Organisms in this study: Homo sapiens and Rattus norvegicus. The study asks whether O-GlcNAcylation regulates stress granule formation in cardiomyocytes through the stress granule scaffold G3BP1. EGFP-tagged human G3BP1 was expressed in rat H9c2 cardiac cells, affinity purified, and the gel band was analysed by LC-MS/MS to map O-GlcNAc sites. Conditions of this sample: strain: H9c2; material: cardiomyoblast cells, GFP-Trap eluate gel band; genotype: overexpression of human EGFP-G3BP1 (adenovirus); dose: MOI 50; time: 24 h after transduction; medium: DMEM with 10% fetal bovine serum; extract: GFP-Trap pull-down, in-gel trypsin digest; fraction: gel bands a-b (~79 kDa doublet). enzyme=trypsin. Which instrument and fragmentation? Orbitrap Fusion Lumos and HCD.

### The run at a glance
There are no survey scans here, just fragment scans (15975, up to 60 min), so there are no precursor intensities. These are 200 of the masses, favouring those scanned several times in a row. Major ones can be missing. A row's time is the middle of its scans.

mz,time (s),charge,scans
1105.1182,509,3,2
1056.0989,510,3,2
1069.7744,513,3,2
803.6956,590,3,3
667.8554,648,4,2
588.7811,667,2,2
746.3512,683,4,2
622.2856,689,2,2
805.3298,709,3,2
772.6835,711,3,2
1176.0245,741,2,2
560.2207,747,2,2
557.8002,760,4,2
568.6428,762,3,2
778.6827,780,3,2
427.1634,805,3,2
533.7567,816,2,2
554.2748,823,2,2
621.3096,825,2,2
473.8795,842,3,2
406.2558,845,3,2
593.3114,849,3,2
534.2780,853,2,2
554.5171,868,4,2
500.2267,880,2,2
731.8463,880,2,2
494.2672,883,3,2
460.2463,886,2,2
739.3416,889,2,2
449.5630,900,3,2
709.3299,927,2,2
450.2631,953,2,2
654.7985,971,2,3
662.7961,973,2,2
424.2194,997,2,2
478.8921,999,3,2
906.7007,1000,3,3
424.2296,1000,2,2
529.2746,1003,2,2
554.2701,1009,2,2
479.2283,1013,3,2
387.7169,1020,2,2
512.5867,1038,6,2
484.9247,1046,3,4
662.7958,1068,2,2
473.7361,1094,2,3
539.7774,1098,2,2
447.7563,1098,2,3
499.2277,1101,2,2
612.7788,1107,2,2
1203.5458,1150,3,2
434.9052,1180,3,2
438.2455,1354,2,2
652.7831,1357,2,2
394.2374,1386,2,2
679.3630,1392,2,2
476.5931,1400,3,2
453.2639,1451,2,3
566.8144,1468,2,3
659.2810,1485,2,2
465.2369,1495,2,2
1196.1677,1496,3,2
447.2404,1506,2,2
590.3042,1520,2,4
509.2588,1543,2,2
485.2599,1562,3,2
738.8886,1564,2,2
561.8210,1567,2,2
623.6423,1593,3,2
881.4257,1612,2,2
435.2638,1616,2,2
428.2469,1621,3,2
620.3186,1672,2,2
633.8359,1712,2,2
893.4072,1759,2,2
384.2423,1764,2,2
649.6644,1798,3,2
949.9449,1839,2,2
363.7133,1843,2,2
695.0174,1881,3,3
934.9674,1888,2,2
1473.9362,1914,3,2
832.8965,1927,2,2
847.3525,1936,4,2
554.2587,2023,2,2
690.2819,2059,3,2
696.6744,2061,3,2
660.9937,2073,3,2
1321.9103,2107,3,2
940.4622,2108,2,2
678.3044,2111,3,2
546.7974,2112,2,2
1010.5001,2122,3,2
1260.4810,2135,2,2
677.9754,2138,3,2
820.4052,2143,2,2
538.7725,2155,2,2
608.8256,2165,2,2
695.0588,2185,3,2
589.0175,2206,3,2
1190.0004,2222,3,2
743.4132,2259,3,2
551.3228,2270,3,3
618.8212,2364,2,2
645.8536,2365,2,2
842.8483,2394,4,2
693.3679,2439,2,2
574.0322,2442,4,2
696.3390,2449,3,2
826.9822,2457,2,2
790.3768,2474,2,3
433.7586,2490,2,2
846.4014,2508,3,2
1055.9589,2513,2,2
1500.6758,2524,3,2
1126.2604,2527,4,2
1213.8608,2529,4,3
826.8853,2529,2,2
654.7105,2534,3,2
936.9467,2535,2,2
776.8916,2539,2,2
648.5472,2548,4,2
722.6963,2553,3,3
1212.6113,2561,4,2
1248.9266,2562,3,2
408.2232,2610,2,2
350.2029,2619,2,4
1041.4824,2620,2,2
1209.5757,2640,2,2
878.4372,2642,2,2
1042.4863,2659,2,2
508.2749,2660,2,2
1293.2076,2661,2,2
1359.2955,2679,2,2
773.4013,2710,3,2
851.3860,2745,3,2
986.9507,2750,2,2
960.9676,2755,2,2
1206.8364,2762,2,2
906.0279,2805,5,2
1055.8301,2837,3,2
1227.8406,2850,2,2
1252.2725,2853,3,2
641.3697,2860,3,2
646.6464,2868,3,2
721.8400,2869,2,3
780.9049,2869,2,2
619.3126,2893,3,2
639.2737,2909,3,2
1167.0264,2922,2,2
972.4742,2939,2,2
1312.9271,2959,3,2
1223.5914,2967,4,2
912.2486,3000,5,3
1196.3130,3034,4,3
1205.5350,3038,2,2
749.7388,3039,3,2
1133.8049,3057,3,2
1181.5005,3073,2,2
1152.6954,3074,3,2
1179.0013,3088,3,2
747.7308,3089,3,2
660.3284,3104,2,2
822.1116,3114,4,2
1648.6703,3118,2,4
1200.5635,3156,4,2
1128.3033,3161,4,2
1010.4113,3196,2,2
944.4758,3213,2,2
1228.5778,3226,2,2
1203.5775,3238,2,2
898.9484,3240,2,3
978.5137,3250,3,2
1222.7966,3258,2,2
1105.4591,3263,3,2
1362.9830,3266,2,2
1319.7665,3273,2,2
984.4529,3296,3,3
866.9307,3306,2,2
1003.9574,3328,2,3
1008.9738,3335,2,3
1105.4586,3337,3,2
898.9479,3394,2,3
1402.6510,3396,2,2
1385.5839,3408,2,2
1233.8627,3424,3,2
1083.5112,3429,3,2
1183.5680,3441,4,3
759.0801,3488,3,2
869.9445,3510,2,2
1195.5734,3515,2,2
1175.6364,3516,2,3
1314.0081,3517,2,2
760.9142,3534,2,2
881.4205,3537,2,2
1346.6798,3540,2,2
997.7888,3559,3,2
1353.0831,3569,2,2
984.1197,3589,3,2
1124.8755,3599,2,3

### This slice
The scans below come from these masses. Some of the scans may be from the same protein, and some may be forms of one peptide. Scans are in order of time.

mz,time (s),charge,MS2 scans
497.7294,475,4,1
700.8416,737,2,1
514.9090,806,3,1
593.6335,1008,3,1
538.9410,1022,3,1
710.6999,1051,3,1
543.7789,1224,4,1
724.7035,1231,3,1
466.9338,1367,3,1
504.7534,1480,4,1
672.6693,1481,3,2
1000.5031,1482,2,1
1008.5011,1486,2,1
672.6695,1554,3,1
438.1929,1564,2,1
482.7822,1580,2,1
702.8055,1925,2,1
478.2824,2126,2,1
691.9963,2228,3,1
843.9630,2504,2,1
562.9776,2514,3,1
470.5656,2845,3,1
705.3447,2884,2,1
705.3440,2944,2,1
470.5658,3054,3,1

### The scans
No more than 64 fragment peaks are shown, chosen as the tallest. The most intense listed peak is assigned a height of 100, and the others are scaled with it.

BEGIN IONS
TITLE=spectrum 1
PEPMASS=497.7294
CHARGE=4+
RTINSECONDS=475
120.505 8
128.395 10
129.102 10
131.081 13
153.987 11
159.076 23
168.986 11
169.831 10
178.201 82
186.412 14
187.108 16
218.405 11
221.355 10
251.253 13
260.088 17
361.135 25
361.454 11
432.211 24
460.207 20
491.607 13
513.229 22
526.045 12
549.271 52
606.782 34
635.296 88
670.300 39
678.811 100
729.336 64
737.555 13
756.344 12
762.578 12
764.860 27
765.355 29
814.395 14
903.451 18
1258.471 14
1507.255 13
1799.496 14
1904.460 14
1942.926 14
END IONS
Interpreted peaks:
- y7, 903.45
- y9^2 +GH, 549.27
- y10^2 +N[Deamidated], 606.78
- y11^2 +G, 635.30
- y12^2 +S, 678.81
- y13^2 +T, 729.34
- y14^2 +A, 764.86
- y15^2 +V, 814.40
- b2 +TG, 159.08
- b4 +SD, 361.14
- b5 +V, 460.21
- y1-18, 129.10
- y12-17^2, 670.30
- y14-17^2, 756.34
- b6-18, 513.23
- a2, 131.08
- a5, 432.21
- int. GSD, 260.09
Rank 1: TGSDVATSGN[Deamidated]GHIDRENEK
P(correct): 99%
Also possible: none found

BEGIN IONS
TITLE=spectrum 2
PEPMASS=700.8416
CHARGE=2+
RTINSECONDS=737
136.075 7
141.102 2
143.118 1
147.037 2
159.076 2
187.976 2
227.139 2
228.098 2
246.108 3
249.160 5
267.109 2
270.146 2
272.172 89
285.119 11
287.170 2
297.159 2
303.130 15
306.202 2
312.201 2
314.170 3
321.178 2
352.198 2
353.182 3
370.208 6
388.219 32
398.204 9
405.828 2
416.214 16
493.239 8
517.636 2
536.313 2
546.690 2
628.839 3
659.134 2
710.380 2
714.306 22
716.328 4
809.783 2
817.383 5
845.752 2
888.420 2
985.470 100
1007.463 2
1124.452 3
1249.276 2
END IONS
Interpreted peaks:
- y2 +PR, 272.17
- y8, 716.33
- y9 +T, 817.38
- y10 +A, 888.42
- y11 +P, 985.47
- y11^2, 493.24
- b2 +TG, 159.08
- b3 +S, 246.11
- b4 +G, 303.13
- b5 +I, 416.21
- b3-18, 228.10
- b4-18, 285.12
- b5-18, 398.20
- a5, 388.22
- int. PAT, 270.15
Rank 1: TGSGIPATGGGTGDPR
P(correct): 99%
Also possible: none found

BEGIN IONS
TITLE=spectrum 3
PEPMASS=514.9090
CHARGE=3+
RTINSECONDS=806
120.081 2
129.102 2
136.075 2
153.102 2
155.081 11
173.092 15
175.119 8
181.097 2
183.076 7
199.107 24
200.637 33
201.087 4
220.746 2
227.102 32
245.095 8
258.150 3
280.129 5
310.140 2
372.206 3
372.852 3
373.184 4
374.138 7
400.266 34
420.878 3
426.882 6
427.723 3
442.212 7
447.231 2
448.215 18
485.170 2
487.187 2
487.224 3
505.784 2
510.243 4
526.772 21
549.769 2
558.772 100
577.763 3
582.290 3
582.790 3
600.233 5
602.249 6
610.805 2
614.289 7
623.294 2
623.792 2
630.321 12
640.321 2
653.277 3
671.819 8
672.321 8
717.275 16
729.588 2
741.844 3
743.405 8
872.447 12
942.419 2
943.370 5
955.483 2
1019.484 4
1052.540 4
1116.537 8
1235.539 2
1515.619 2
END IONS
Interpreted peaks:
- y1 +R, 175.12
- y3 +PK, 400.27
- y3^2, 200.64
- y4^2 +D, 258.15
- y5 +D, 630.32
- y6 +L, 743.41
- y6^2, 372.21
- y7 +E, 872.45
- y8 +M[Oxidation], 1019.48
- y8^2, 510.24
- y9 +P, 1116.54
- y9^2, 558.77
- y10^2 +E, 623.29
- y11^2 +P, 671.82
- y11^3, 448.22
- b2 +EA, 201.09
- y7-18^2, 427.72
- y8-64, 955.48
- y9-64, 1052.54
- y9-64^2, 526.77
- y9-18^2, 549.77
- y10-18^2, 614.29
- b2-18, 183.08
- b3-18, 280.13
- a2, 173.09
- int. PE-28, 199.11
- int. PE, 227.10
- int. PM[Oxidation], 245.10
- int. EPM[Oxidation], 374.14
- int. PM[Oxidation]EL, 487.22
- int. PEPM[Oxidation]E, 600.23
- int. PM[Oxidation]ELD, 602.25
- int. PM[Oxidation]ELDD, 717.28
- y10^2 iso1, 623.79
- y11^2 iso1, 672.32
Rank 1: EAPEPM[Oxidation]ELDDPKR
P(correct): 99%
Also possible: none found

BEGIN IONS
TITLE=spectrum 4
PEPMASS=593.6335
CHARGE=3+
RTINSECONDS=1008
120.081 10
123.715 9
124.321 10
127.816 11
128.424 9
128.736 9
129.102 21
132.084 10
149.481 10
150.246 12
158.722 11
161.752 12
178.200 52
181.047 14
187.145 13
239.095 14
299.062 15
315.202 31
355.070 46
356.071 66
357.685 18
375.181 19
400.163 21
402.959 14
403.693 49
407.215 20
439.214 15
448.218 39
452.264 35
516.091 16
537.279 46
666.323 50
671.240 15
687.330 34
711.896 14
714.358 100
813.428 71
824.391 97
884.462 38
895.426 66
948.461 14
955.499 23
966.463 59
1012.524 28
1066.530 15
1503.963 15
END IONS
Interpreted peaks:
- y3 +PAK, 315.20
- y4 +H, 452.26
- y6 +FD, 714.36
- y6^2, 357.69
- y7 +V, 813.43
- y7^2, 407.22
- y8 +A, 884.46
- y9 +A, 955.50
- y10 +G, 1012.52
- b5, 537.28
- b6 +E, 666.32
- b8 +TG, 824.39
- b9 +A, 895.43
- b9^2, 448.22
- b10 +A, 966.46
- y1-18, 129.10
- b7-18^2, 375.18
- b8-18^2, 403.69
- b9-18^2, 439.21
- b10-18, 948.46
- int. FDH, 400.16
- F immonium, 120.08
Rank 1: RGPPEETGAAVFDHPAK
P(correct): 99%
Also possible: none found

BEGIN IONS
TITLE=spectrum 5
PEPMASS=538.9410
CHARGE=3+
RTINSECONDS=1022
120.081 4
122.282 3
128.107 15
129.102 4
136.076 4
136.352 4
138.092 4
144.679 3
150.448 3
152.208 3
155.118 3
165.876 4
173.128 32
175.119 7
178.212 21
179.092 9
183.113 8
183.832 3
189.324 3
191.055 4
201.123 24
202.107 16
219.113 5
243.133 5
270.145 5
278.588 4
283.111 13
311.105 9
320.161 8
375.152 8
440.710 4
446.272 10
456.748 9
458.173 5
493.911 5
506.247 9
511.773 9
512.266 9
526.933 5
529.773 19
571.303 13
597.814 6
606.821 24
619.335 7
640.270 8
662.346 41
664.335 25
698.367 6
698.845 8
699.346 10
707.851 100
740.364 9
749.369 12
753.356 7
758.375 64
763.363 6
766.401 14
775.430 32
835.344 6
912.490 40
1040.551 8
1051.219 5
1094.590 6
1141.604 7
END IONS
Interpreted peaks:
- y1 +R, 175.12
- y4 +ASI, 446.27
- y6 +SE, 662.35
- y7 +L, 775.43
- y8 +H, 912.49
- y8^2, 456.75
- y9 +Q, 1040.55
- y10 +T, 1141.60
- y10^2, 571.30
- y11^2 +A, 606.82
- y12^2 +D, 664.34
- y13^2 +S, 707.85
- y14^2 +T, 758.38
- b2 +VT, 201.12
- y9-18^2, 511.77
- y9-17^2, 512.27
- y11-18^2, 597.81
- y13-18^2, 698.85
- y14-18^2, 749.37
- b2-18, 183.11
- b3-18, 270.15
- a2, 173.13
- int. TSDA, 375.15
- y13-18^2 iso1, 699.35
Rank 1: VTSDATQHLSEASIR
P(correct): 99%
Also possible: none found

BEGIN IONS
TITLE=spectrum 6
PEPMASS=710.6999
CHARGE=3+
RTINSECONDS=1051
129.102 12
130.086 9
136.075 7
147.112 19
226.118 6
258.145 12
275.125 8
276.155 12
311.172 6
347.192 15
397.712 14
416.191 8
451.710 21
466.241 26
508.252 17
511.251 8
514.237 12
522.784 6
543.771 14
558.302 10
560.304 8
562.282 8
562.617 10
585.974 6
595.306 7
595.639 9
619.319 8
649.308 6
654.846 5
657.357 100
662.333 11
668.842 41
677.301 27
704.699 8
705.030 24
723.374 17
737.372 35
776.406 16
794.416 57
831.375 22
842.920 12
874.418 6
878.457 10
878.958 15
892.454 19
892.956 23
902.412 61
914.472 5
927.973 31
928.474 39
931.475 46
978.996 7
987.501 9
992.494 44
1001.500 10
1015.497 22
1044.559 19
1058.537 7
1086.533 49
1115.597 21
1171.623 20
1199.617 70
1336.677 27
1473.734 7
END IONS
Interpreted peaks:
- y1 +K, 147.11
- y2 +E, 276.16
- y3 +A, 347.19
- y5 +NV, 560.30
- y6 +P, 657.36
- y7 +H, 794.42
- y7^2, 397.71
- y8 +H, 931.48
- y8^2, 466.24
- y9 +I, 1044.56
- y9^2, 522.78
- y10 +A, 1115.60
- y10^2, 558.30
- y18^2, 987.50
- b4, 514.24
- b5 +Y, 677.30
- b7 +PG, 831.38
- b7^2, 416.19
- b8 +A, 902.41
- b8^2, 451.71
- b9 +I, 1015.50
- b9^2, 508.25
- b10 +A, 1086.53
- b10^2, 543.77
- b11 +I, 1199.62
- b12 +H, 1336.68
- b12^2, 668.84
- b13 +H, 1473.73
- b13^2, 737.37
- b15^2 +PN, 842.92
- b16^2 +V, 892.45
- b17^2 +A, 927.97
- b18^2 +E, 992.49
- y1-18, 129.10
- y1-17, 130.09
- y2-18, 258.15
- y7-18, 776.41
- a5, 649.31
- a8, 874.42
- a10, 1058.54
- a11, 1171.62
- precursor-18^3, 704.70
- precursor-17^3, 705.03
- int. PGA, 226.12
- int. HH, 275.13
- int. PNV, 311.17
- int. PNVAE, 511.25
- Y immonium, 136.08
- b16^2 iso1, 892.96
- b17^2 iso1, 928.47
Rank 1: RDQNYPGAIAIHHPNVAEK
P(correct): 99%
Also possible: none found

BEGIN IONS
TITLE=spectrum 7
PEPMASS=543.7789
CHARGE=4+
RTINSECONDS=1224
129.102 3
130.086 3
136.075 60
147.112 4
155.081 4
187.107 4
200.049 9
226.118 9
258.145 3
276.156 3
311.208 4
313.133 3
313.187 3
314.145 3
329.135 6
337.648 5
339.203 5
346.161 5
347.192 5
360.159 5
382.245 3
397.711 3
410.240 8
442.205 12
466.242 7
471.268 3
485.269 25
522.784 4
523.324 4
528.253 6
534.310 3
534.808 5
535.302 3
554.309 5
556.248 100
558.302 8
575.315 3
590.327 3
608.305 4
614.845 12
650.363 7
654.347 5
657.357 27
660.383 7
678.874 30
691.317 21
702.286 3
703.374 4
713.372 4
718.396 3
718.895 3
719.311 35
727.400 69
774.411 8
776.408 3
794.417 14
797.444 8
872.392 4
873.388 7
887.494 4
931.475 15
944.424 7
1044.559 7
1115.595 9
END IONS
Relative to scan 6, this peptide measures about 42.01 Da heavier. Shared peaks include that scan's y7, y7^2, y8, y8^2, y9, y9^2, y10 and y10^2. Shifted by that mass: that scan's b4 to 556.25, b5 to 719.31, b7 to 873.39, b8 to 944.42.
Interpreted peaks:
- y1 +K, 147.11
- y2 +E, 276.16
- y3 +A, 347.19
- y6 +PNV, 657.36
- y7 +H, 794.42
- y7^2, 397.71
- y8 +H, 931.48
- y8^2, 466.24
- y9 +I, 1044.56
- y9^2, 522.78
- y10 +A, 1115.60
- y10^2, 558.30
- y11^2 +I, 614.85
- y12^2 +A, 650.36
- y13^2 +G, 678.87
- y14^2 +P, 727.40
- y14^3, 485.27
- b2 +[Acetyl]-RD, 314.15
- b3 +Q, 442.21
- b4 +N, 556.25
- b5 +Y, 719.31
- b5^2, 360.16
- b7 +PG, 873.39
- b8 +A, 944.42
- y1-18, 129.10
- y1-17, 130.09
- y2-18, 258.15
- y7-18, 776.41
- y14-18^2, 718.40
- b5-17, 702.29
- a4, 528.25
- a5, 691.32
- int. PG, 155.08
- int. PGA, 226.12
- int. GAIA, 313.19
- int. PGAI, 339.20
- int. PGAIA, 410.24
- int. PGAIAI, 523.32
- Y immonium, 136.08
- y14-18^2 iso1, 718.90
Rank 1: [Acetyl]-RDQNYPGAIAIHHPNVAEK
P(correct): 75%
Also possible: none of these (25%)

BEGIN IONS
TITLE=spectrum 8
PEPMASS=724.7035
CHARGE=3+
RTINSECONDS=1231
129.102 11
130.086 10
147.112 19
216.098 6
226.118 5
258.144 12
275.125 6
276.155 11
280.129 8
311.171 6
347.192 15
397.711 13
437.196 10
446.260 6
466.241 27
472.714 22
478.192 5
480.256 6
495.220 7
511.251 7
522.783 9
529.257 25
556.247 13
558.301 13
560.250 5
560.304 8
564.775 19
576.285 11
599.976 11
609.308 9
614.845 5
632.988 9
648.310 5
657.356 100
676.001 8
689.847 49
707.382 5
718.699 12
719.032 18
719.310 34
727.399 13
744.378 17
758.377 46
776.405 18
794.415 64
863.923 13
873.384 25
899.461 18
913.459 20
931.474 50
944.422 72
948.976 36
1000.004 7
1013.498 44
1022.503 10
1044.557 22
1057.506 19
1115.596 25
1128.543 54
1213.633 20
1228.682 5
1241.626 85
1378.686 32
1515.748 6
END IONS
Compared with scan 6, this peptide measures about 42.01 Da heavier. Recurring here: scan 6's y7, y7^2, y8, y8^2, y9, y9^2, y10 and y10^2. Shifted by that mass, divided by the ion's charge: scan 6's b4 to 556.25, b5 to 719.31, b7 to 873.38, b7^2 to 437.20, b8 to 944.42.
Interpreted peaks:
- y1 +K, 147.11
- y2 +E, 276.16
- y3 +A, 347.19
- y4 +V, 446.26
- y5 +N, 560.30
- y6 +P, 657.36
- y7 +H, 794.42
- y7^2, 397.71
- y8 +H, 931.47
- y8^2, 466.24
- y9 +I, 1044.56
- y9^2, 522.78
- y10 +A, 1115.60
- y10^2, 558.30
- y11 +I, 1228.68
- y11^2, 614.85
- y14^2 +PGA, 727.40
- b4, 556.25
- b5 +Y, 719.31
- b7 +PG, 873.38
- b7^2, 437.20
- b8 +A, 944.42
- b8^2, 472.71
- b9 +I, 1057.51
- b9^2, 529.26
- b10 +A, 1128.54
- b10^2, 564.78
- b11 +I, 1241.63
- b12 +H, 1378.69
- b12^2, 689.85
- b13 +H, 1515.75
- b13^2, 758.38
- b15^2 +PN, 863.92
- b16^2 +V, 913.46
- b17^2 +A, 948.98
- b18^2 +E, 1013.50
- y1-18, 129.10
- y1-17, 130.09
- y2-18, 258.14
- y7-18, 776.41
- a11, 1213.63
- precursor-18^3, 718.70
- precursor-17^3, 719.03
- int. PGA, 226.12
- int. HH, 275.13
- int. PNV, 311.17
- int. PNVAE, 511.25
Rank 1: [Acetyl]-RDQNYPGAIAIHHPNVAEK
P(correct): 60%
Also possible: none of these (40%)

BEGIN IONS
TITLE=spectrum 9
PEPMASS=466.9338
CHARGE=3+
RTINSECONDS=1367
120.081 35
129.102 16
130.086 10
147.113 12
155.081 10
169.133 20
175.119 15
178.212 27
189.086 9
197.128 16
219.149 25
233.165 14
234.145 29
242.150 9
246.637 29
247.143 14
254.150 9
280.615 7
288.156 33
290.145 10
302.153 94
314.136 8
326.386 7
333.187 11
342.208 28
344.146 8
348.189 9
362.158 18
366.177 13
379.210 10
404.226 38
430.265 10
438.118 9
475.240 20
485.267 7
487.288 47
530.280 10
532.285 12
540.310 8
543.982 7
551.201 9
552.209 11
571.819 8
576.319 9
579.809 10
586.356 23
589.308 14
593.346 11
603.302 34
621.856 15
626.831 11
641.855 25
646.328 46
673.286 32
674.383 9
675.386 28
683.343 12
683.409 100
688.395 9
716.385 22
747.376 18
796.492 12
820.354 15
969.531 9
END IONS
Interpreted peaks:
- y1 +K, 147.11
- y2 +S, 234.15
- y4 +PV, 430.27
- y5 +G, 487.29
- y6 +V, 586.36
- y7 +P, 683.41
- y7^2, 342.21
- y8 +L, 796.49
- b3 +HSH, 362.16
- b4 +L, 475.24
- b5 +Q, 603.30
- b5^2, 302.15
- b6 +L, 716.39
- b9 +PVG, 969.53
- b9^2, 485.27
- y1-18, 129.10
- y1-17, 130.09
- b3-18, 344.15
- int. PVG, 254.15
- int. HLQ, 379.21
Rank 1: HSHLQLPVGPVSK
P(correct): 99%
Also possible: none found

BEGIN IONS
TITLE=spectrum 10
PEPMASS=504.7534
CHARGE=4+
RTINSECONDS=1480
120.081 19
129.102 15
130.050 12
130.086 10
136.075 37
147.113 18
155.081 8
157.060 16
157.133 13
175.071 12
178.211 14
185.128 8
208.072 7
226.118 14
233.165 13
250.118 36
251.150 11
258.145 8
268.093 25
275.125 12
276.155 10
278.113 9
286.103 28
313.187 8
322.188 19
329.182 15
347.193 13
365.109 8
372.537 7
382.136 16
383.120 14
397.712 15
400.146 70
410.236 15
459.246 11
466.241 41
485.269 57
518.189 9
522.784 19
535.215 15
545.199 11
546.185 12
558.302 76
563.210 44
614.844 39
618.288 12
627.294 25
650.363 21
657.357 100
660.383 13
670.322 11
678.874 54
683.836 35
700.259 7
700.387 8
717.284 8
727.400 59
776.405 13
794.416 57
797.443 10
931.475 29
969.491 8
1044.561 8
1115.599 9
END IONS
Interpreted peaks:
- y1 +K, 147.11
- y2 +E, 276.16
- y3 +A, 347.19
- y6 +PNV, 657.36
- y6^2, 329.18
- y7 +H, 794.42
- y7^2, 397.71
- y8 +H, 931.48
- y8^2, 466.24
- y9 +I, 1044.56
- y9^2, 522.78
- y10 +A, 1115.60
- y10^2, 558.30
- y10^3, 372.54
- y11^2 +I, 614.84
- y11^3, 410.24
- y12^2 +A, 650.36
- y13^2 +G, 678.87
- y14^2 +P, 727.40
- y14^3, 485.27
- b2 +[Acetyl]-DQ, 286.10
- b3 +N, 400.15
- b4 +Y, 563.21
- b6 +PG, 717.28
- y1-18, 129.10
- y1-17, 130.09
- y2-18, 258.15
- y7-18, 776.41
- b2-18, 268.09
- b3-18, 382.14
- b3-17, 383.12
- b4-18, 545.20
- b4-17, 546.19
- b6-17, 700.26
- a1, 130.05
- a4, 535.22
- int. PG, 155.08
- int. AI-28, 157.13
- int. AI, 185.13
- int. PGA, 226.12
- int. NY-28, 250.12
- int. IH, 251.15
- int. HH, 275.13
- int. NY, 278.11
- int. GAIA, 313.19
- int. AIH, 322.19
- int. AIHH, 459.25
- Y immonium, 136.08
Rank 1: [Acetyl]-DQNYPGAIAIHHPNVAEK
P(correct): 30%
Also possible: none of these (70%)

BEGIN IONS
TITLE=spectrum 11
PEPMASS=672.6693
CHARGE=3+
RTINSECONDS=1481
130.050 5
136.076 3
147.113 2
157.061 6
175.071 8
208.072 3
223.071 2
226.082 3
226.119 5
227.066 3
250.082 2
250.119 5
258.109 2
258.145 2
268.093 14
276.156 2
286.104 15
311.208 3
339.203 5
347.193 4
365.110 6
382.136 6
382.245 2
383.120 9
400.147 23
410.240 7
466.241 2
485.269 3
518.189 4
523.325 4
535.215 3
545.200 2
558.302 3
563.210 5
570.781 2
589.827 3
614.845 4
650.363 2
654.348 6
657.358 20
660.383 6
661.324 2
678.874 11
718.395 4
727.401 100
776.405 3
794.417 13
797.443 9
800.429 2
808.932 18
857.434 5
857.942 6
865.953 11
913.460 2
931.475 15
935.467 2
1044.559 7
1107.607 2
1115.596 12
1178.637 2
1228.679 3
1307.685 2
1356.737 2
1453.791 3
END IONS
Against scan 6, the neutral mass is about 114.09 Da lighter. The peaks in common include that scan's y3, y6, y7, y8, y8^2, y9, y10 and y10^2. Shifted by that mass: scan 6's b4 to 400.15 (b3 here), b5 to 563.21 (b4 here).
Interpreted peaks:
- y1 +K, 147.11
- y2 +E, 276.16
- y3 +A, 347.19
- y6 +PNV, 657.36
- y7 +H, 794.42
- y8 +H, 931.48
- y8^2, 466.24
- y9 +I, 1044.56
- y10 +A, 1115.60
- y10^2, 558.30
- y11 +I, 1228.68
- y11^2, 614.85
- y12^2 +A, 650.36
- y13 +G, 1356.74
- y13^2, 678.87
- y14 +P, 1453.79
- y14^2, 727.40
- y15^2 +Y, 808.93
- y16^2 +N, 865.95
- b2 +[Acetyl]-DQ, 286.10
- b3 +N, 400.15
- b4 +Y, 563.21
- y2-18, 258.15
- y7-18, 776.41
- y8-18, 913.46
- y14-18^2, 718.40
- y16-17^2, 857.43
- b2-18, 268.09
- b3-18, 382.14
- b3-17, 383.12
- b4-18, 545.20
- a1, 130.05
- a2, 258.11
- a4, 535.22
- int. PGA, 226.12
- int. PGAI, 339.20
- int. PGAIA, 410.24
- int. PGAIAI, 523.33
- Y immonium, 136.08
- y16-17^2 iso1, 857.94
Rank 1: [Acetyl]-DQNYPGAIAIHHPNVAEK
P(correct): 75%
Also possible: none of these (25%)

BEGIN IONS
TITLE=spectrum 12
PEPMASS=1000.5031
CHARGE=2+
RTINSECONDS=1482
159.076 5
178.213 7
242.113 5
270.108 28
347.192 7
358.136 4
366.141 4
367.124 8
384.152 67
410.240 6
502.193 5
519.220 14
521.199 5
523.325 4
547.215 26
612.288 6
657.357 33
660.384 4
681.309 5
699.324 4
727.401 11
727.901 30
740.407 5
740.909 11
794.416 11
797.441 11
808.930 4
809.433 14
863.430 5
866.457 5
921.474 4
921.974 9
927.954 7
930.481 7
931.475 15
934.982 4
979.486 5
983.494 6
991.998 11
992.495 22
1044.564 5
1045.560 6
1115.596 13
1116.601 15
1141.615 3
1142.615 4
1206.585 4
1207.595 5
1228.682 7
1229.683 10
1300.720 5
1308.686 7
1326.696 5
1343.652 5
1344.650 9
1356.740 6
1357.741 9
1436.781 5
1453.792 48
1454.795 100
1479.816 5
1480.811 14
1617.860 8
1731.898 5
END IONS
Compared with scan 6, the neutral mass is about 130.09 Da lighter. Recurring here: that scan's y3, y6, y7, y8, y9 and y10. Shifted by that mass: scan 6's b4 to 384.15 (b3 here), b5 to 547.22 (b4 here), b12 to 1206.59 (b11 here), b13 to 1343.65 (b12 here).
Interpreted peaks:
- y3 +AEK, 347.19
- y6 +PNV, 657.36
- y7 +H, 794.42
- y8 +H, 931.48
- y9 +I, 1044.56
- y10 +A, 1115.60
- y11 +I, 1228.68
- y13 +GA, 1356.74
- y14 +P, 1453.79
- y14^2, 727.40
- y15^2 +Y, 808.93
- b2 +[Delta:H(2)C(2)]-DQ, 270.11
- b3 +N, 384.15
- b4 +Y, 547.22
- b11, 1206.59
- b12 +H, 1343.65
- y17-17^2, 921.47
- b3-18, 366.14
- b3-17, 367.12
- a2, 242.11
- a4, 519.22
- precursor-17^2, 992.00
- int. PGAIA, 410.24
- int. PGAIAI, 523.33
- y17-17^2 iso1, 921.97
- precursor-17^2 iso1, 992.50
- y9 iso1, 1045.56
- y10 iso1, 1116.60
- b11 iso1, 1207.60
- y11 iso1, 1229.68
- y13 iso1, 1357.74
Rank 1: [Delta:H(2)C(2)]-DQNYPGAIAIHHPNVAEK
P(correct): 80%
Also possible: none of these (20%)

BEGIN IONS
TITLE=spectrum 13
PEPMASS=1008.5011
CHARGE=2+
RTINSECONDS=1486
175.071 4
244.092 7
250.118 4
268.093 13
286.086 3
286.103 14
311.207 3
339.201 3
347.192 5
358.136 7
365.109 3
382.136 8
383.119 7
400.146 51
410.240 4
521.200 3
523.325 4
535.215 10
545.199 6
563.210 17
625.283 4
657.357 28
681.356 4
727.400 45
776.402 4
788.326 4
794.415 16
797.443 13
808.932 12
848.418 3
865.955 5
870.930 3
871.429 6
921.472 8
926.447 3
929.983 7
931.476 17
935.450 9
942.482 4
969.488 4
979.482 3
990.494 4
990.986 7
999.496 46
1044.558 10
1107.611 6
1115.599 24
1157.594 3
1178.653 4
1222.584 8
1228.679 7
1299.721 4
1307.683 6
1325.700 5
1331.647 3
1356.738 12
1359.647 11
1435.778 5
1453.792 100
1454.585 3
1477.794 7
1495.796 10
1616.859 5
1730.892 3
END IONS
Against scan 6, the neutral mass is about 114.09 Da lighter. Shared peaks include that scan's y3, y6, y7, y8, y9 and y10. Moved by the same mass: scan 6's b4 to 400.15 (b3 here), b5 to 563.21 (b4 here), b8 to 788.33 (b7 here), b12 to 1222.58 (b11 here), b13 to 1359.65 (b12 here).
Interpreted peaks:
- y3 +AEK, 347.19
- y6 +PNV, 657.36
- y7 +H, 794.42
- y8 +H, 931.48
- y9 +I, 1044.56
- y10 +A, 1115.60
- y11 +I, 1228.68
- y12 +A, 1299.72
- y13 +G, 1356.74
- y14 +P, 1453.79
- y14^2, 727.40
- y15 +Y, 1616.86
- y15^2, 808.93
- y16 +N, 1730.89
- y16^2, 865.96
- y17^2 +Q, 929.98
- b2 +[Acetyl]-DQ, 286.10
- b3 +N, 400.15
- b4 +Y, 563.21
- b7 +PGA, 788.33
- b11, 1222.58
- b12 +H, 1359.65
- b16^2, 870.93
- b17^2 +E, 935.45
- y7-18, 776.40
- y14-18, 1435.78
- y17-17^2, 921.47
- b2-18, 268.09
- b3-18, 382.14
- b3-17, 383.12
- b4-18, 545.20
- b17-18^2, 926.45
- a4, 535.22
- a12, 1331.65
- precursor-18^2, 999.50
- int. PGAI, 339.20
- int. PGAIA, 410.24
- int. PGAIAI, 523.33
- b16^2 iso1, 871.43
Rank 1: [Acetyl]-DQNYPGAIAIHHPNVAEK
P(correct): 75%
Also possible: none of these (25%)

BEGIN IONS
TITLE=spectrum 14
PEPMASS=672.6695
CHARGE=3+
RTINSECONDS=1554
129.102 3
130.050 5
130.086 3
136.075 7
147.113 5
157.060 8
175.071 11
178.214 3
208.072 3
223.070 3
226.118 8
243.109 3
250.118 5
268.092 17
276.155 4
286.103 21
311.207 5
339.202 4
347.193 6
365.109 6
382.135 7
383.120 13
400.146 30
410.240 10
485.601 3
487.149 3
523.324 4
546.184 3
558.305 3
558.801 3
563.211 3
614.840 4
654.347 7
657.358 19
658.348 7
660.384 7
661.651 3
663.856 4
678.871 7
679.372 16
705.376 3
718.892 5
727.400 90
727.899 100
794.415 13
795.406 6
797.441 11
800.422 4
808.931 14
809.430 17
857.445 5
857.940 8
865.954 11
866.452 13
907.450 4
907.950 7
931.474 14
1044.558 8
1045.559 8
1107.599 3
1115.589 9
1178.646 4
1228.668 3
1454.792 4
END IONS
Compared with scan 6, the neutral mass is about 114.09 Da lighter. Recurring here: scan 6's y2, y3, y6, y7, y8, y9, y10 and y10^2. Shifted by that mass: scan 6's b4 to 400.15 (b3 here), b5 to 563.21 (b4 here).
Interpreted peaks:
- y1 +K, 147.11
- y2 +E, 276.16
- y3 +A, 347.19
- y6 +PNV, 657.36
- y7 +H, 794.42
- y8 +H, 931.47
- y9 +I, 1044.56
- y10 +A, 1115.59
- y10^2, 558.31
- y11 +I, 1228.67
- y11^2, 614.84
- y13^2 +GA, 678.87
- y14^2 +P, 727.40
- y15^2 +Y, 808.93
- y16^2 +N, 865.95
- b2 +[Acetyl]-DQ, 286.10
- b3 +N, 400.15
- b4 +Y, 563.21
- y1-18, 129.10
- y1-17, 130.09
- y14-17^2, 718.89
- y15-17^2, 800.42
- y16-17^2, 857.45
- b2-18, 268.09
- b3-18, 382.14
- b3-17, 383.12
- b4-17, 546.18
- a1, 130.05
- int. PGA, 226.12
- int. QN, 243.11
- int. PGAI, 339.20
- int. PGAIA, 410.24
- int. PGAIAI, 523.32
- Y immonium, 136.08
- y14^2 iso1, 727.90
- y15^2 iso1, 809.43
- y16-17^2 iso1, 857.94
- y16^2 iso1, 866.45
- y9 iso1, 1045.56
Rank 1: [Acetyl]-DQNYPGAIAIHHPNVAEK
P(correct): 75%
Also possible: none of these (25%)

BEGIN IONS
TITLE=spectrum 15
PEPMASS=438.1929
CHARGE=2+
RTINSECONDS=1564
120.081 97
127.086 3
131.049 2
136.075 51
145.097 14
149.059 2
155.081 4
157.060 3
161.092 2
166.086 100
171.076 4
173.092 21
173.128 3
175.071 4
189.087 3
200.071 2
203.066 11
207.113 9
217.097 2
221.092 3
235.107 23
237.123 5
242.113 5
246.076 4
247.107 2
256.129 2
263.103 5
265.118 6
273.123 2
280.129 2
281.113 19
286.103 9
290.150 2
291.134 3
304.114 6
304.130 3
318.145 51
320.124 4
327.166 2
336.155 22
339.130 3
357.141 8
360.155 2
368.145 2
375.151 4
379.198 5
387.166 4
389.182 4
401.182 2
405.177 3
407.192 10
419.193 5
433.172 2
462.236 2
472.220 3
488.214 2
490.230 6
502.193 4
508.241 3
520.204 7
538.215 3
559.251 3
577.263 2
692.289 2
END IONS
Interpreted peaks:
- y1 +F, 166.09
- y2 +D, 281.11
- y3 +S, 368.15
- b2 +AT, 173.09
- b3 +Y, 336.16
- b4 +A, 407.19
- b5 +T, 508.24
- y2-18, 263.10
- b2-18, 155.08
- b3-18, 318.15
- b4-18, 389.18
- b5-18, 490.23
- b6-18, 577.26
- b7-18, 692.29
- a2, 145.10
- a4, 379.20
- int. TS-28, 161.09
- int. TS-18, 171.08
- int. SD-28, 175.07
- int. TS, 189.09
- int. SD, 203.07
- int. YA-28, 207.11
- int. YA, 235.11
- int. TY-28, 237.12
- int. TY-18, 247.11
- int. TY, 265.12
- int. TSD-18, 286.10
- int. TSD, 304.11
- int. ATSD, 375.15
- F immonium, 120.08
- Y immonium, 136.08
Rank 1: ATYATSDF
P(correct): 99%
Also possible: none found

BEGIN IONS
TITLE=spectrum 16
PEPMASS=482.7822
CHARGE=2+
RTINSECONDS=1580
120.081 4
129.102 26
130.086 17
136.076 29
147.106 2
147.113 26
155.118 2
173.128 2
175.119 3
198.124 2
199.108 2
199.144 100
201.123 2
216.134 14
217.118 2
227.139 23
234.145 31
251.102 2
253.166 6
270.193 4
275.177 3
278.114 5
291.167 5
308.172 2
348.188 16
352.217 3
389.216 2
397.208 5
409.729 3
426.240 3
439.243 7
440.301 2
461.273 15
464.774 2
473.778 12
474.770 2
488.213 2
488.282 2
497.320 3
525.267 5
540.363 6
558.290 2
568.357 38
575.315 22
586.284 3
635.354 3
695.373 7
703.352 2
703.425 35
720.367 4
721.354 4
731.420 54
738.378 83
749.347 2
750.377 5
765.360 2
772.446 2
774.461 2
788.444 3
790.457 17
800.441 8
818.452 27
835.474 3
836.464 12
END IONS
Interpreted peaks:
- y1 +K, 147.11
- y2 +S, 234.15
- y3 +Y, 397.21
- y5 +GA, 525.27
- y7 +AV, 695.37
- y7^2, 348.19
- y8^2 +R, 426.24
- b2 +IR, 270.19
- b4 +AV, 440.30
- b5 +G, 497.32
- b6 +A, 568.36
- b7 +Y, 731.42
- b8 +S, 818.45
- b8^2, 409.73
- y1-18, 129.10
- y1-17, 130.09
- y2-18, 216.13
- y2-17, 217.12
- b2-17, 253.17
- b8-18, 800.44
- a6, 540.36
- a7, 703.43
- a8, 790.46
- precursor-18^2, 473.78
- int. YS, 251.10
- Y immonium, 136.08
Rank 1: IRAVGAYSK
P(correct): 99%
Also possible: none found

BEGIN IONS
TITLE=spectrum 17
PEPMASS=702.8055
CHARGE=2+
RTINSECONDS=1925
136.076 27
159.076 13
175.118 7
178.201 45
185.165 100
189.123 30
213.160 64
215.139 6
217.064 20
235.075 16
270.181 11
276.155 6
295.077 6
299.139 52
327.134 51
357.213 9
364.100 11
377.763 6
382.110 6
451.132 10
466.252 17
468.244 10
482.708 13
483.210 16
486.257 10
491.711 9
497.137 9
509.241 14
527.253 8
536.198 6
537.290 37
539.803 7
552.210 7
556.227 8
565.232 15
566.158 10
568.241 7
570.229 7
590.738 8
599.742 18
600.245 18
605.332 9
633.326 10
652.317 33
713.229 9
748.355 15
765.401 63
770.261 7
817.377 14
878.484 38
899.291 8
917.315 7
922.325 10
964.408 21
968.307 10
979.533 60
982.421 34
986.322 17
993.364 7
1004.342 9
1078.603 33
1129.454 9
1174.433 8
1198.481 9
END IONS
Interpreted peaks:
- y2 +AV, 189.12
- y3 +S, 276.16
- y5 +M[Oxidation]M[Oxidation], 570.23
- b2 +IV, 213.16
- b3 +G, 270.18
- b4 +S, 357.21
- b5 +E, 486.26
- b6 +F, 633.33
- b7 +D, 748.36
- b9 +SM[Oxidation], 982.42
- b10 +M[Oxidation], 1129.45
- y5-18, 552.21
- y11-18, 1174.43
- b5-18, 468.24
- b8-18, 817.38
- b9-18, 964.41
- b11-18, 1198.48
- a2, 185.17
- a6, 605.33
- int. SM[Oxidation]M[Oxidation]-18, 364.10
- int. SM[Oxidation]M[Oxidation], 382.11
- int. DSM[Oxidation]M[Oxidation], 497.14
Rank 1: IVGSEFDSM[Oxidation]M[Oxidation]SAV
P(correct): 99%
Also possible: none found
Looks chimeric with: YYVTIIDAPGHR/2 at m/z 702.87, with y1 175.12, b2 327.13, y4 466.25, b4 527.25, y5 537.29, y6 652.32, y7 765.40, y8 878.48, y9 979.53, y10 1078.60

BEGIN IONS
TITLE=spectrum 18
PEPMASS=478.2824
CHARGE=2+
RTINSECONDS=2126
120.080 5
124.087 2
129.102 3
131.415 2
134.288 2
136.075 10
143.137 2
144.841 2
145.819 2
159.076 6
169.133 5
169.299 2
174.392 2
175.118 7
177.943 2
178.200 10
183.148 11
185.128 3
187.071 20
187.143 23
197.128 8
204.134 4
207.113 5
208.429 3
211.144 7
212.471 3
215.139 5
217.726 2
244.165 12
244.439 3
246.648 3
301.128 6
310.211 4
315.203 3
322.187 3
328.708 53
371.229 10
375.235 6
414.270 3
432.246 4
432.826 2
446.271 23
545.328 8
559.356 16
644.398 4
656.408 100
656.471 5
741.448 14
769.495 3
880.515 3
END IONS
Interpreted peaks:
- y1 +R, 175.12
- y3 +SL, 375.24
- y4 +A, 446.27
- y5 +L, 559.36
- y6 +P, 656.41
- y6^2, 328.71
- y7 +I, 769.50
- b2 +GE, 187.07
- a2, 159.08
- int. IP-28, 183.15
- int. LA, 185.13
- int. IP, 211.14
Rank 1: GEIPLASLR
P(correct): 99%
Also possible: none found

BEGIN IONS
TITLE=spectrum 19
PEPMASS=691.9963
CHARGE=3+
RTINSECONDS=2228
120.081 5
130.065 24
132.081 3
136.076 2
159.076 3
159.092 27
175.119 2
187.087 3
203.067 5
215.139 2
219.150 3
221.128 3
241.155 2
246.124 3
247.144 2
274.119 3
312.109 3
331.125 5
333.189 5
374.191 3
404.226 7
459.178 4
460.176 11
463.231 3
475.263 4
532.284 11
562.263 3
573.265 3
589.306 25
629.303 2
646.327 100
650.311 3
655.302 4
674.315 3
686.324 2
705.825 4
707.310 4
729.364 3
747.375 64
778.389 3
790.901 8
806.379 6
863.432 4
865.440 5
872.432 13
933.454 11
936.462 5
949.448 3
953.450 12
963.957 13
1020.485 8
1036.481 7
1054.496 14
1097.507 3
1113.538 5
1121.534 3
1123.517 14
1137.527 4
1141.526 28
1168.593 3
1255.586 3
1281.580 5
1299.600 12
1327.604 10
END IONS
Interpreted peaks:
- y1 +R, 175.12
- y3 +AS, 333.19
- y4 +A, 404.23
- y5 +A, 475.26
- y6 +G, 532.28
- y7 +G, 589.31
- y8 +G, 646.33
- y9 +T, 747.38
- y9^2, 374.19
- y10 +W, 933.45
- y11 +S, 1020.49
- y12 +T, 1121.53
- y16^2, 790.90
- y17^2 +Y, 872.43
- y18^2 +Q, 936.46
- b2 +SD, 203.07
- b3 +Q, 331.13
- b6 +YGR, 707.31
- b7 +V, 806.38
- b8 +F, 953.45
- b9 +T, 1054.50
- b10 +S, 1141.53
- b11 +W, 1327.60
- y8-17, 629.30
- y9-18, 729.36
- y17-18^2, 863.43
- b9-18, 1036.48
- b10-18, 1123.52
- b10-18^2, 562.26
- b11-18^2, 655.30
- b12-18^2, 705.83
- a7, 778.39
- a10, 1113.54
- precursor-17^3, 686.32
- int. TG, 159.08
- int. VF-28, 219.15
- int. SW-28, 246.12
- int. VF, 247.14
- int. SW, 274.12
- F immonium, 120.08
- Y immonium, 136.08
- W immonium, 159.09
Rank 1: SDQYGRVFTSWTGGGAAASR
P(correct): 99%
Also possible: none found

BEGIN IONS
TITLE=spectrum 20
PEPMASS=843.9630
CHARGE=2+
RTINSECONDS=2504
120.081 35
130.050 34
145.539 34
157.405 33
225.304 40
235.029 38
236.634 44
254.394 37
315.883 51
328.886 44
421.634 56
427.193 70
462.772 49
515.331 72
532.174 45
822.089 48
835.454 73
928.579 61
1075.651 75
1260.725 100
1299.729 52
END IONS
Interpreted peaks:
- y8, 928.58
- y9 +F, 1075.65
- y11 +GQ, 1260.73
- b5, 427.19
- precursor-17^2, 835.45
- F immonium, 120.08
Rank 1: GPSGQGQFLVQQVTLK
P(correct): 60%
Also possible: none of these (40%)

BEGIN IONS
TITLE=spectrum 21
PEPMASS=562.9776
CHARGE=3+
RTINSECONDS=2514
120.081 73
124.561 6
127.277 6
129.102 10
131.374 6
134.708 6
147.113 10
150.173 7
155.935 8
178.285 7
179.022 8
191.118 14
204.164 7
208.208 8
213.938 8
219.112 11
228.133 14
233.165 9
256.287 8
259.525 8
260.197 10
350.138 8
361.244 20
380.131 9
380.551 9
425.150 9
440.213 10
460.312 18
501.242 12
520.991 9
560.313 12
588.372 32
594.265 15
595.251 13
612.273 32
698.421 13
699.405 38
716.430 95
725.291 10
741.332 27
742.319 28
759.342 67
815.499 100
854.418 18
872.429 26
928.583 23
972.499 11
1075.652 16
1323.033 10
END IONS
Interpreted peaks:
- y1 +K, 147.11
- y2 +L, 260.20
- y3 +T, 361.24
- y4 +V, 460.31
- y5 +Q, 588.37
- y6 +Q, 716.43
- y7 +V, 815.50
- y8 +L, 928.58
- y9 +F, 1075.65
- b7, 612.27
- b8 +F, 759.34
- b9 +L, 872.43
- y1-18, 129.10
- y6-18, 698.42
- y6-17, 699.41
- b7-18, 594.27
- b7-17, 595.25
- b8-18, 741.33
- b8-17, 742.32
- b9-18, 854.42
- int. VQ, 228.13
- F immonium, 120.08
Rank 1: GPSGQGQFLVQQVTLK
P(correct): 99%
Also possible: none found

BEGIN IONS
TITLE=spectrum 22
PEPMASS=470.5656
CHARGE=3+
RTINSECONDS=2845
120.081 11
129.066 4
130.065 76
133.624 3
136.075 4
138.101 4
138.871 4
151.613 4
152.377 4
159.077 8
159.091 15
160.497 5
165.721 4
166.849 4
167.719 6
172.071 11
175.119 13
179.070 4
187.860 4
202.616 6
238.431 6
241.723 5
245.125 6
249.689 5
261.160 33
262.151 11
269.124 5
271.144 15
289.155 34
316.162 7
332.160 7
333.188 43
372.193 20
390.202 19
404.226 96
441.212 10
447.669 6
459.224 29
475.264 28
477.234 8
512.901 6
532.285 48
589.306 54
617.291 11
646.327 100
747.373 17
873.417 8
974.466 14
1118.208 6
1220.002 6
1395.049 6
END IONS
Compared with scan 19, the neutral mass is about 664.29 Da lighter. Recurring here: that scan's y1, y3, y4, y5, y6, y7, y8 and y9. Shifted by that mass: scan 19's b8 to 289.16 (b2 here), b9 to 390.20 (b3 here), b10 to 477.23 (b4 here).
Interpreted peaks:
- y1 +R, 175.12
- y2 +S, 262.15
- y3 +A, 333.19
- y4 +A, 404.23
- y4^2, 202.62
- y5 +A, 475.26
- y6 +G, 532.29
- y7 +G, 589.31
- y8 +G, 646.33
- y9 +T, 747.37
- b2 +[Acetyl]-VF, 289.16
- b3 +T, 390.20
- b4 +S, 477.23
- y2-17, 245.13
- y3-17, 316.16
- b2-18, 271.14
- b3-18, 372.19
- b4-18, 459.22
- a2, 261.16
- int. GA, 129.07
- int. TG, 159.08
- int. GGG, 172.07
- F immonium, 120.08
- W immonium, 159.09
Rank 1: [Acetyl]-VFTSWTGGGAAASR
P(correct): 85%
Also possible: none of these (15%)

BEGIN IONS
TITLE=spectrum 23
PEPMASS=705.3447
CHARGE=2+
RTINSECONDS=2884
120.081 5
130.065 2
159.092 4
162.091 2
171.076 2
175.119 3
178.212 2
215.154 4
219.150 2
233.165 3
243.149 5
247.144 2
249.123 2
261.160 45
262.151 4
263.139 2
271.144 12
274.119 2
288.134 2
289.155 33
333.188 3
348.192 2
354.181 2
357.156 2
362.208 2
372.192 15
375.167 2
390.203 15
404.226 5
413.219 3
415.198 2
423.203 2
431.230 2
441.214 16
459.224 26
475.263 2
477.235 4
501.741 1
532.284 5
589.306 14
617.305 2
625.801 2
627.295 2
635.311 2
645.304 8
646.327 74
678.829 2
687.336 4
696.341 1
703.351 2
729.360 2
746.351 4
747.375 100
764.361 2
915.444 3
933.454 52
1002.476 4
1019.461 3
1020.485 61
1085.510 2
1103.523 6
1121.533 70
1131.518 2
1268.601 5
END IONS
The same neutral mass as scan 22, in a different charge state. Shared peaks include scan 22's y2, y3, y4, y5, y6, y7, y8 and y9.
Interpreted peaks:
- y1 +R, 175.12
- y2 +S, 262.15
- y3 +A, 333.19
- y4 +A, 404.23
- y5 +A, 475.26
- y6 +G, 532.28
- y7 +G, 589.31
- y8 +G, 646.33
- y9 +T, 747.38
- y10 +W, 933.45
- y11 +S, 1020.49
- y12 +T, 1121.53
- y13 +F, 1268.60
- b2 +[Acetyl]-VF, 289.16
- b3 +T, 390.20
- b4 +S, 477.24
- b6 +WT, 764.36
- y9-18, 729.36
- y10-18, 915.44
- y11-18, 1002.48
- y11-18^2, 501.74
- y12-18, 1103.52
- y13-18^2, 625.80
- b2-18, 271.14
- b3-18, 372.19
- b4-18, 459.22
- b5-18, 645.30
- b6-18, 746.35
- a2, 261.16
- a3, 362.21
- precursor-18^2, 696.34
- int. FT, 249.12
- int. SW, 274.12
- int. WT, 288.13
- int. TSW-18, 357.16
- int. TSW, 375.17
- F immonium, 120.08
- W immonium, 159.09
Rank 1: [Acetyl]-VFTSWTGGGAAASR
P(correct): 80%
Also possible: none of these (20%)

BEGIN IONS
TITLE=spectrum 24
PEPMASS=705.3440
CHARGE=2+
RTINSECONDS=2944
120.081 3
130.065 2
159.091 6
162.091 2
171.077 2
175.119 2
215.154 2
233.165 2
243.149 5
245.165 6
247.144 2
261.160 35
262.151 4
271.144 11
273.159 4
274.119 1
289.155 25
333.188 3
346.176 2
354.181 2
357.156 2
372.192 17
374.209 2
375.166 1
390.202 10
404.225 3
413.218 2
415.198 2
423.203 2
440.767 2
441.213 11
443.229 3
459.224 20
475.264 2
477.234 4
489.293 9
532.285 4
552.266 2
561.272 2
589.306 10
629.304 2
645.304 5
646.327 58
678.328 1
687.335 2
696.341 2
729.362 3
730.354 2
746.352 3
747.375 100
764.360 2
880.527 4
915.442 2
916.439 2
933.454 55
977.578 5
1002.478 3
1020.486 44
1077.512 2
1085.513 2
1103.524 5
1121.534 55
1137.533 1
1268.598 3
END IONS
The same neutral mass as scan 22, at another charge, but 2 min later. Recurring here: that scan's y2, y3, y4, y5, y6, y7, y8 and y9.
Interpreted peaks:
- y1 +R, 175.12
- y2 +S, 262.15
- y3 +A, 333.19
- y4 +A, 404.23
- y5 +A, 475.26
- y6 +G, 532.29
- y7 +G, 589.31
- y8 +G, 646.33
- y9 +T, 747.38
- y10 +W, 933.45
- y11 +S, 1020.49
- y12 +T, 1121.53
- y12^2, 561.27
- y13 +F, 1268.60
- b2 +[Acetyl]-VF, 289.16
- b3 +T, 390.20
- b4 +S, 477.23
- b6 +WT, 764.36
- y8-17, 629.30
- y9-18, 729.36
- y9-17, 730.35
- y10-18, 915.44
- y11-18, 1002.48
- y12-18, 1103.52
- y12-18^2, 552.27
- b2-18, 271.14
- b3-18, 372.19
- b4-18, 459.22
- b5-18, 645.30
- b6-18, 746.35
- a2, 261.16
- precursor-18^2, 696.34
- int. SW, 274.12
- int. TSW-18, 357.16
- int. TSW, 375.17
- F immonium, 120.08
- W immonium, 159.09
- y10-18 iso1, 916.44
Rank 1: [Acetyl]-VFTSWTGGGAAASR
P(correct): 70%
Also possible: none of these (30%)

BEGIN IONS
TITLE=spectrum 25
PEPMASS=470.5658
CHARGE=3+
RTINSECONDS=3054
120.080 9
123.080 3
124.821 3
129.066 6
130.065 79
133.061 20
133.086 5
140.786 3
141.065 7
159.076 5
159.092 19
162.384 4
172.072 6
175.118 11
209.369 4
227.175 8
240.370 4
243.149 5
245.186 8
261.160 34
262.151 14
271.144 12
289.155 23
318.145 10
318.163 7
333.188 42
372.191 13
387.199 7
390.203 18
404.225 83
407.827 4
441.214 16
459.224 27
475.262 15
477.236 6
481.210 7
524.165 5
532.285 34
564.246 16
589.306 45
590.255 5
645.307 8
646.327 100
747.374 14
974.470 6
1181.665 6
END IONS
The same precursor as scan 22, but 3 min later. Recurring here: scan 22's y2, y3, y4, y5, y6, y7, y8 and y9.
Interpreted peaks:
- y1 +R, 175.12
- y2 +S, 262.15
- y3 +A, 333.19
- y4 +A, 404.23
- y5 +A, 475.26
- y6 +G, 532.29
- y7 +G, 589.31
- y8 +G, 646.33
- y9 +T, 747.37
- b2 +[Acetyl]-VF, 289.16
- b3 +T, 390.20
- b4 +S, 477.24
- y4-17, 387.20
- b2-18, 271.14
- b3-18, 372.19
- b4-18, 459.22
- b5-18, 645.31
- a2, 261.16
- int. GA, 129.07
- int. TG-18, 141.07
- int. TG, 159.08
- int. GGG, 172.07
- F immonium, 120.08
- W immonium, 159.09
Rank 1: [Acetyl]-VFTSWTGGGAAASR
P(correct): 85%
Also possible: none of these (15%)

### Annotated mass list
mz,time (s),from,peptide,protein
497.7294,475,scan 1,TGSDVATSGN[Deamidated]GHIDRENEK,Akap17a
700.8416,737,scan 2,TGSGIPATGGGTGDPR,Akap17a
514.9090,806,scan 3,EAPEPM[Oxidation]ELDDPKR,Signal transducer and activator of transcription (Q7TP57)
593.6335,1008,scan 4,RGPPEETGAAVFDHPAK,Ccnt1
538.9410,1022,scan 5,VTSDATQHLSEASIR,Akap17a
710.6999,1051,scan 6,RDQNYPGAIAIHHPNVAEK,"Protease 1 (P15636) of Achromobacter lyticus, a contaminant"
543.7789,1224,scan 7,[Acetyl]-RDQNYPGAIAIHHPNVAEK (uncertain),"Protease 1 (P15636) of Achromobacter lyticus, a contaminant, if the peptide is right"
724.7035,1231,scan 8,[Acetyl]-RDQNYPGAIAIHHPNVAEK (uncertain),"Protease 1 (P15636) of Achromobacter lyticus, a contaminant, if the peptide is right"
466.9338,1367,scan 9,HSHLQLPVGPVSK,Ccnt1
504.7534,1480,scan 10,[Acetyl]-DQNYPGAIAIHHPNVAEK (only a guess),"Protease 1 (P15636) of Achromobacter lyticus, a contaminant, if the peptide is right"
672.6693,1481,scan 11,[Acetyl]-DQNYPGAIAIHHPNVAEK (uncertain),"Protease 1 (P15636) of Achromobacter lyticus, a contaminant, if the peptide is right"
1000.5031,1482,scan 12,[Delta:H(2)C(2)]-DQNYPGAIAIHHPNVAEK (uncertain),"Protease 1 (P15636) of Achromobacter lyticus, a contaminant, if the peptide is right"
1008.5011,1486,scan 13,[Acetyl]-DQNYPGAIAIHHPNVAEK (uncertain),"Protease 1 (P15636) of Achromobacter lyticus, a contaminant, if the peptide is right"
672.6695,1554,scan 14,[Acetyl]-DQNYPGAIAIHHPNVAEK (uncertain),"Protease 1 (P15636) of Achromobacter lyticus, a contaminant, if the peptide is right"
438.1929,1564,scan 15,ATYATSDF,"Protease 1 (P15636) of Achromobacter lyticus, a contaminant"
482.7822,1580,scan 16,IRAVGAYSK,"Protease 1 (P15636) of Achromobacter lyticus, a contaminant"
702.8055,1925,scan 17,IVGSEFDSM[Oxidation]M[Oxidation]SAV,Signal transducer and activator of transcription (Q7TP57)
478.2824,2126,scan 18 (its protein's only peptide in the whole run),GEIPLASLR,Col8a1 (rests on one peptide)
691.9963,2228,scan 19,SDQYGRVFTSWTGGGAAASR,"Protease 1 (P15636) of Achromobacter lyticus, a contaminant"
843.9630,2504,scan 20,GPSGQGQFLVQQVTLK (uncertain),"Mogs, if the peptide is right"
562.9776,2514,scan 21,GPSGQGQFLVQQVTLK,Mogs
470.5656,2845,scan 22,[Acetyl]-VFTSWTGGGAAASR,"Protease 1 (P15636) of Achromobacter lyticus, a contaminant"
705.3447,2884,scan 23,[Acetyl]-VFTSWTGGGAAASR (uncertain),"Protease 1 (P15636) of Achromobacter lyticus, a contaminant, if the peptide is right"
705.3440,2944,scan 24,[Acetyl]-VFTSWTGGGAAASR (uncertain),"Protease 1 (P15636) of Achromobacter lyticus, a contaminant, if the peptide is right"
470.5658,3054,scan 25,[Acetyl]-VFTSWTGGGAAASR,"Protease 1 (P15636) of Achromobacter lyticus, a contaminant"

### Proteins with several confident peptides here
- Scans 1, 2 and 5: 3 peptides of A-kinase anchoring protein 17A (Akap17a, F1MAF2, Rattus norvegicus). These scans cover residues 268-282, 525-543 and 546-561 of its 712 residues.
- Scans 3 and 17: 2 peptides of Signal transducer and activator of transcription (Q7TP57, Rattus norvegicus). These scans cover residues 1102-1114 and 1153-1165 of its 1165 residues.
- Scans 4 and 9: 2 peptides of Cyclin-T1 (Ccnt1, A0ABK0LWR1, Rattus norvegicus). These scans cover residues 527-539 and 573-589 of its 724 residues.
- Scans 6, 15, 16, 19, 22 and 25: 5 peptides of Protease 1 (P15636, Achromobacter lyticus), a common contaminant. These scans cover residues 227-235, 312-319, 342-360 and 429-448 of its 653 residues. Scans 7, 8, 10, 11, 12, 13, 14, 23 and 24 may belong here too.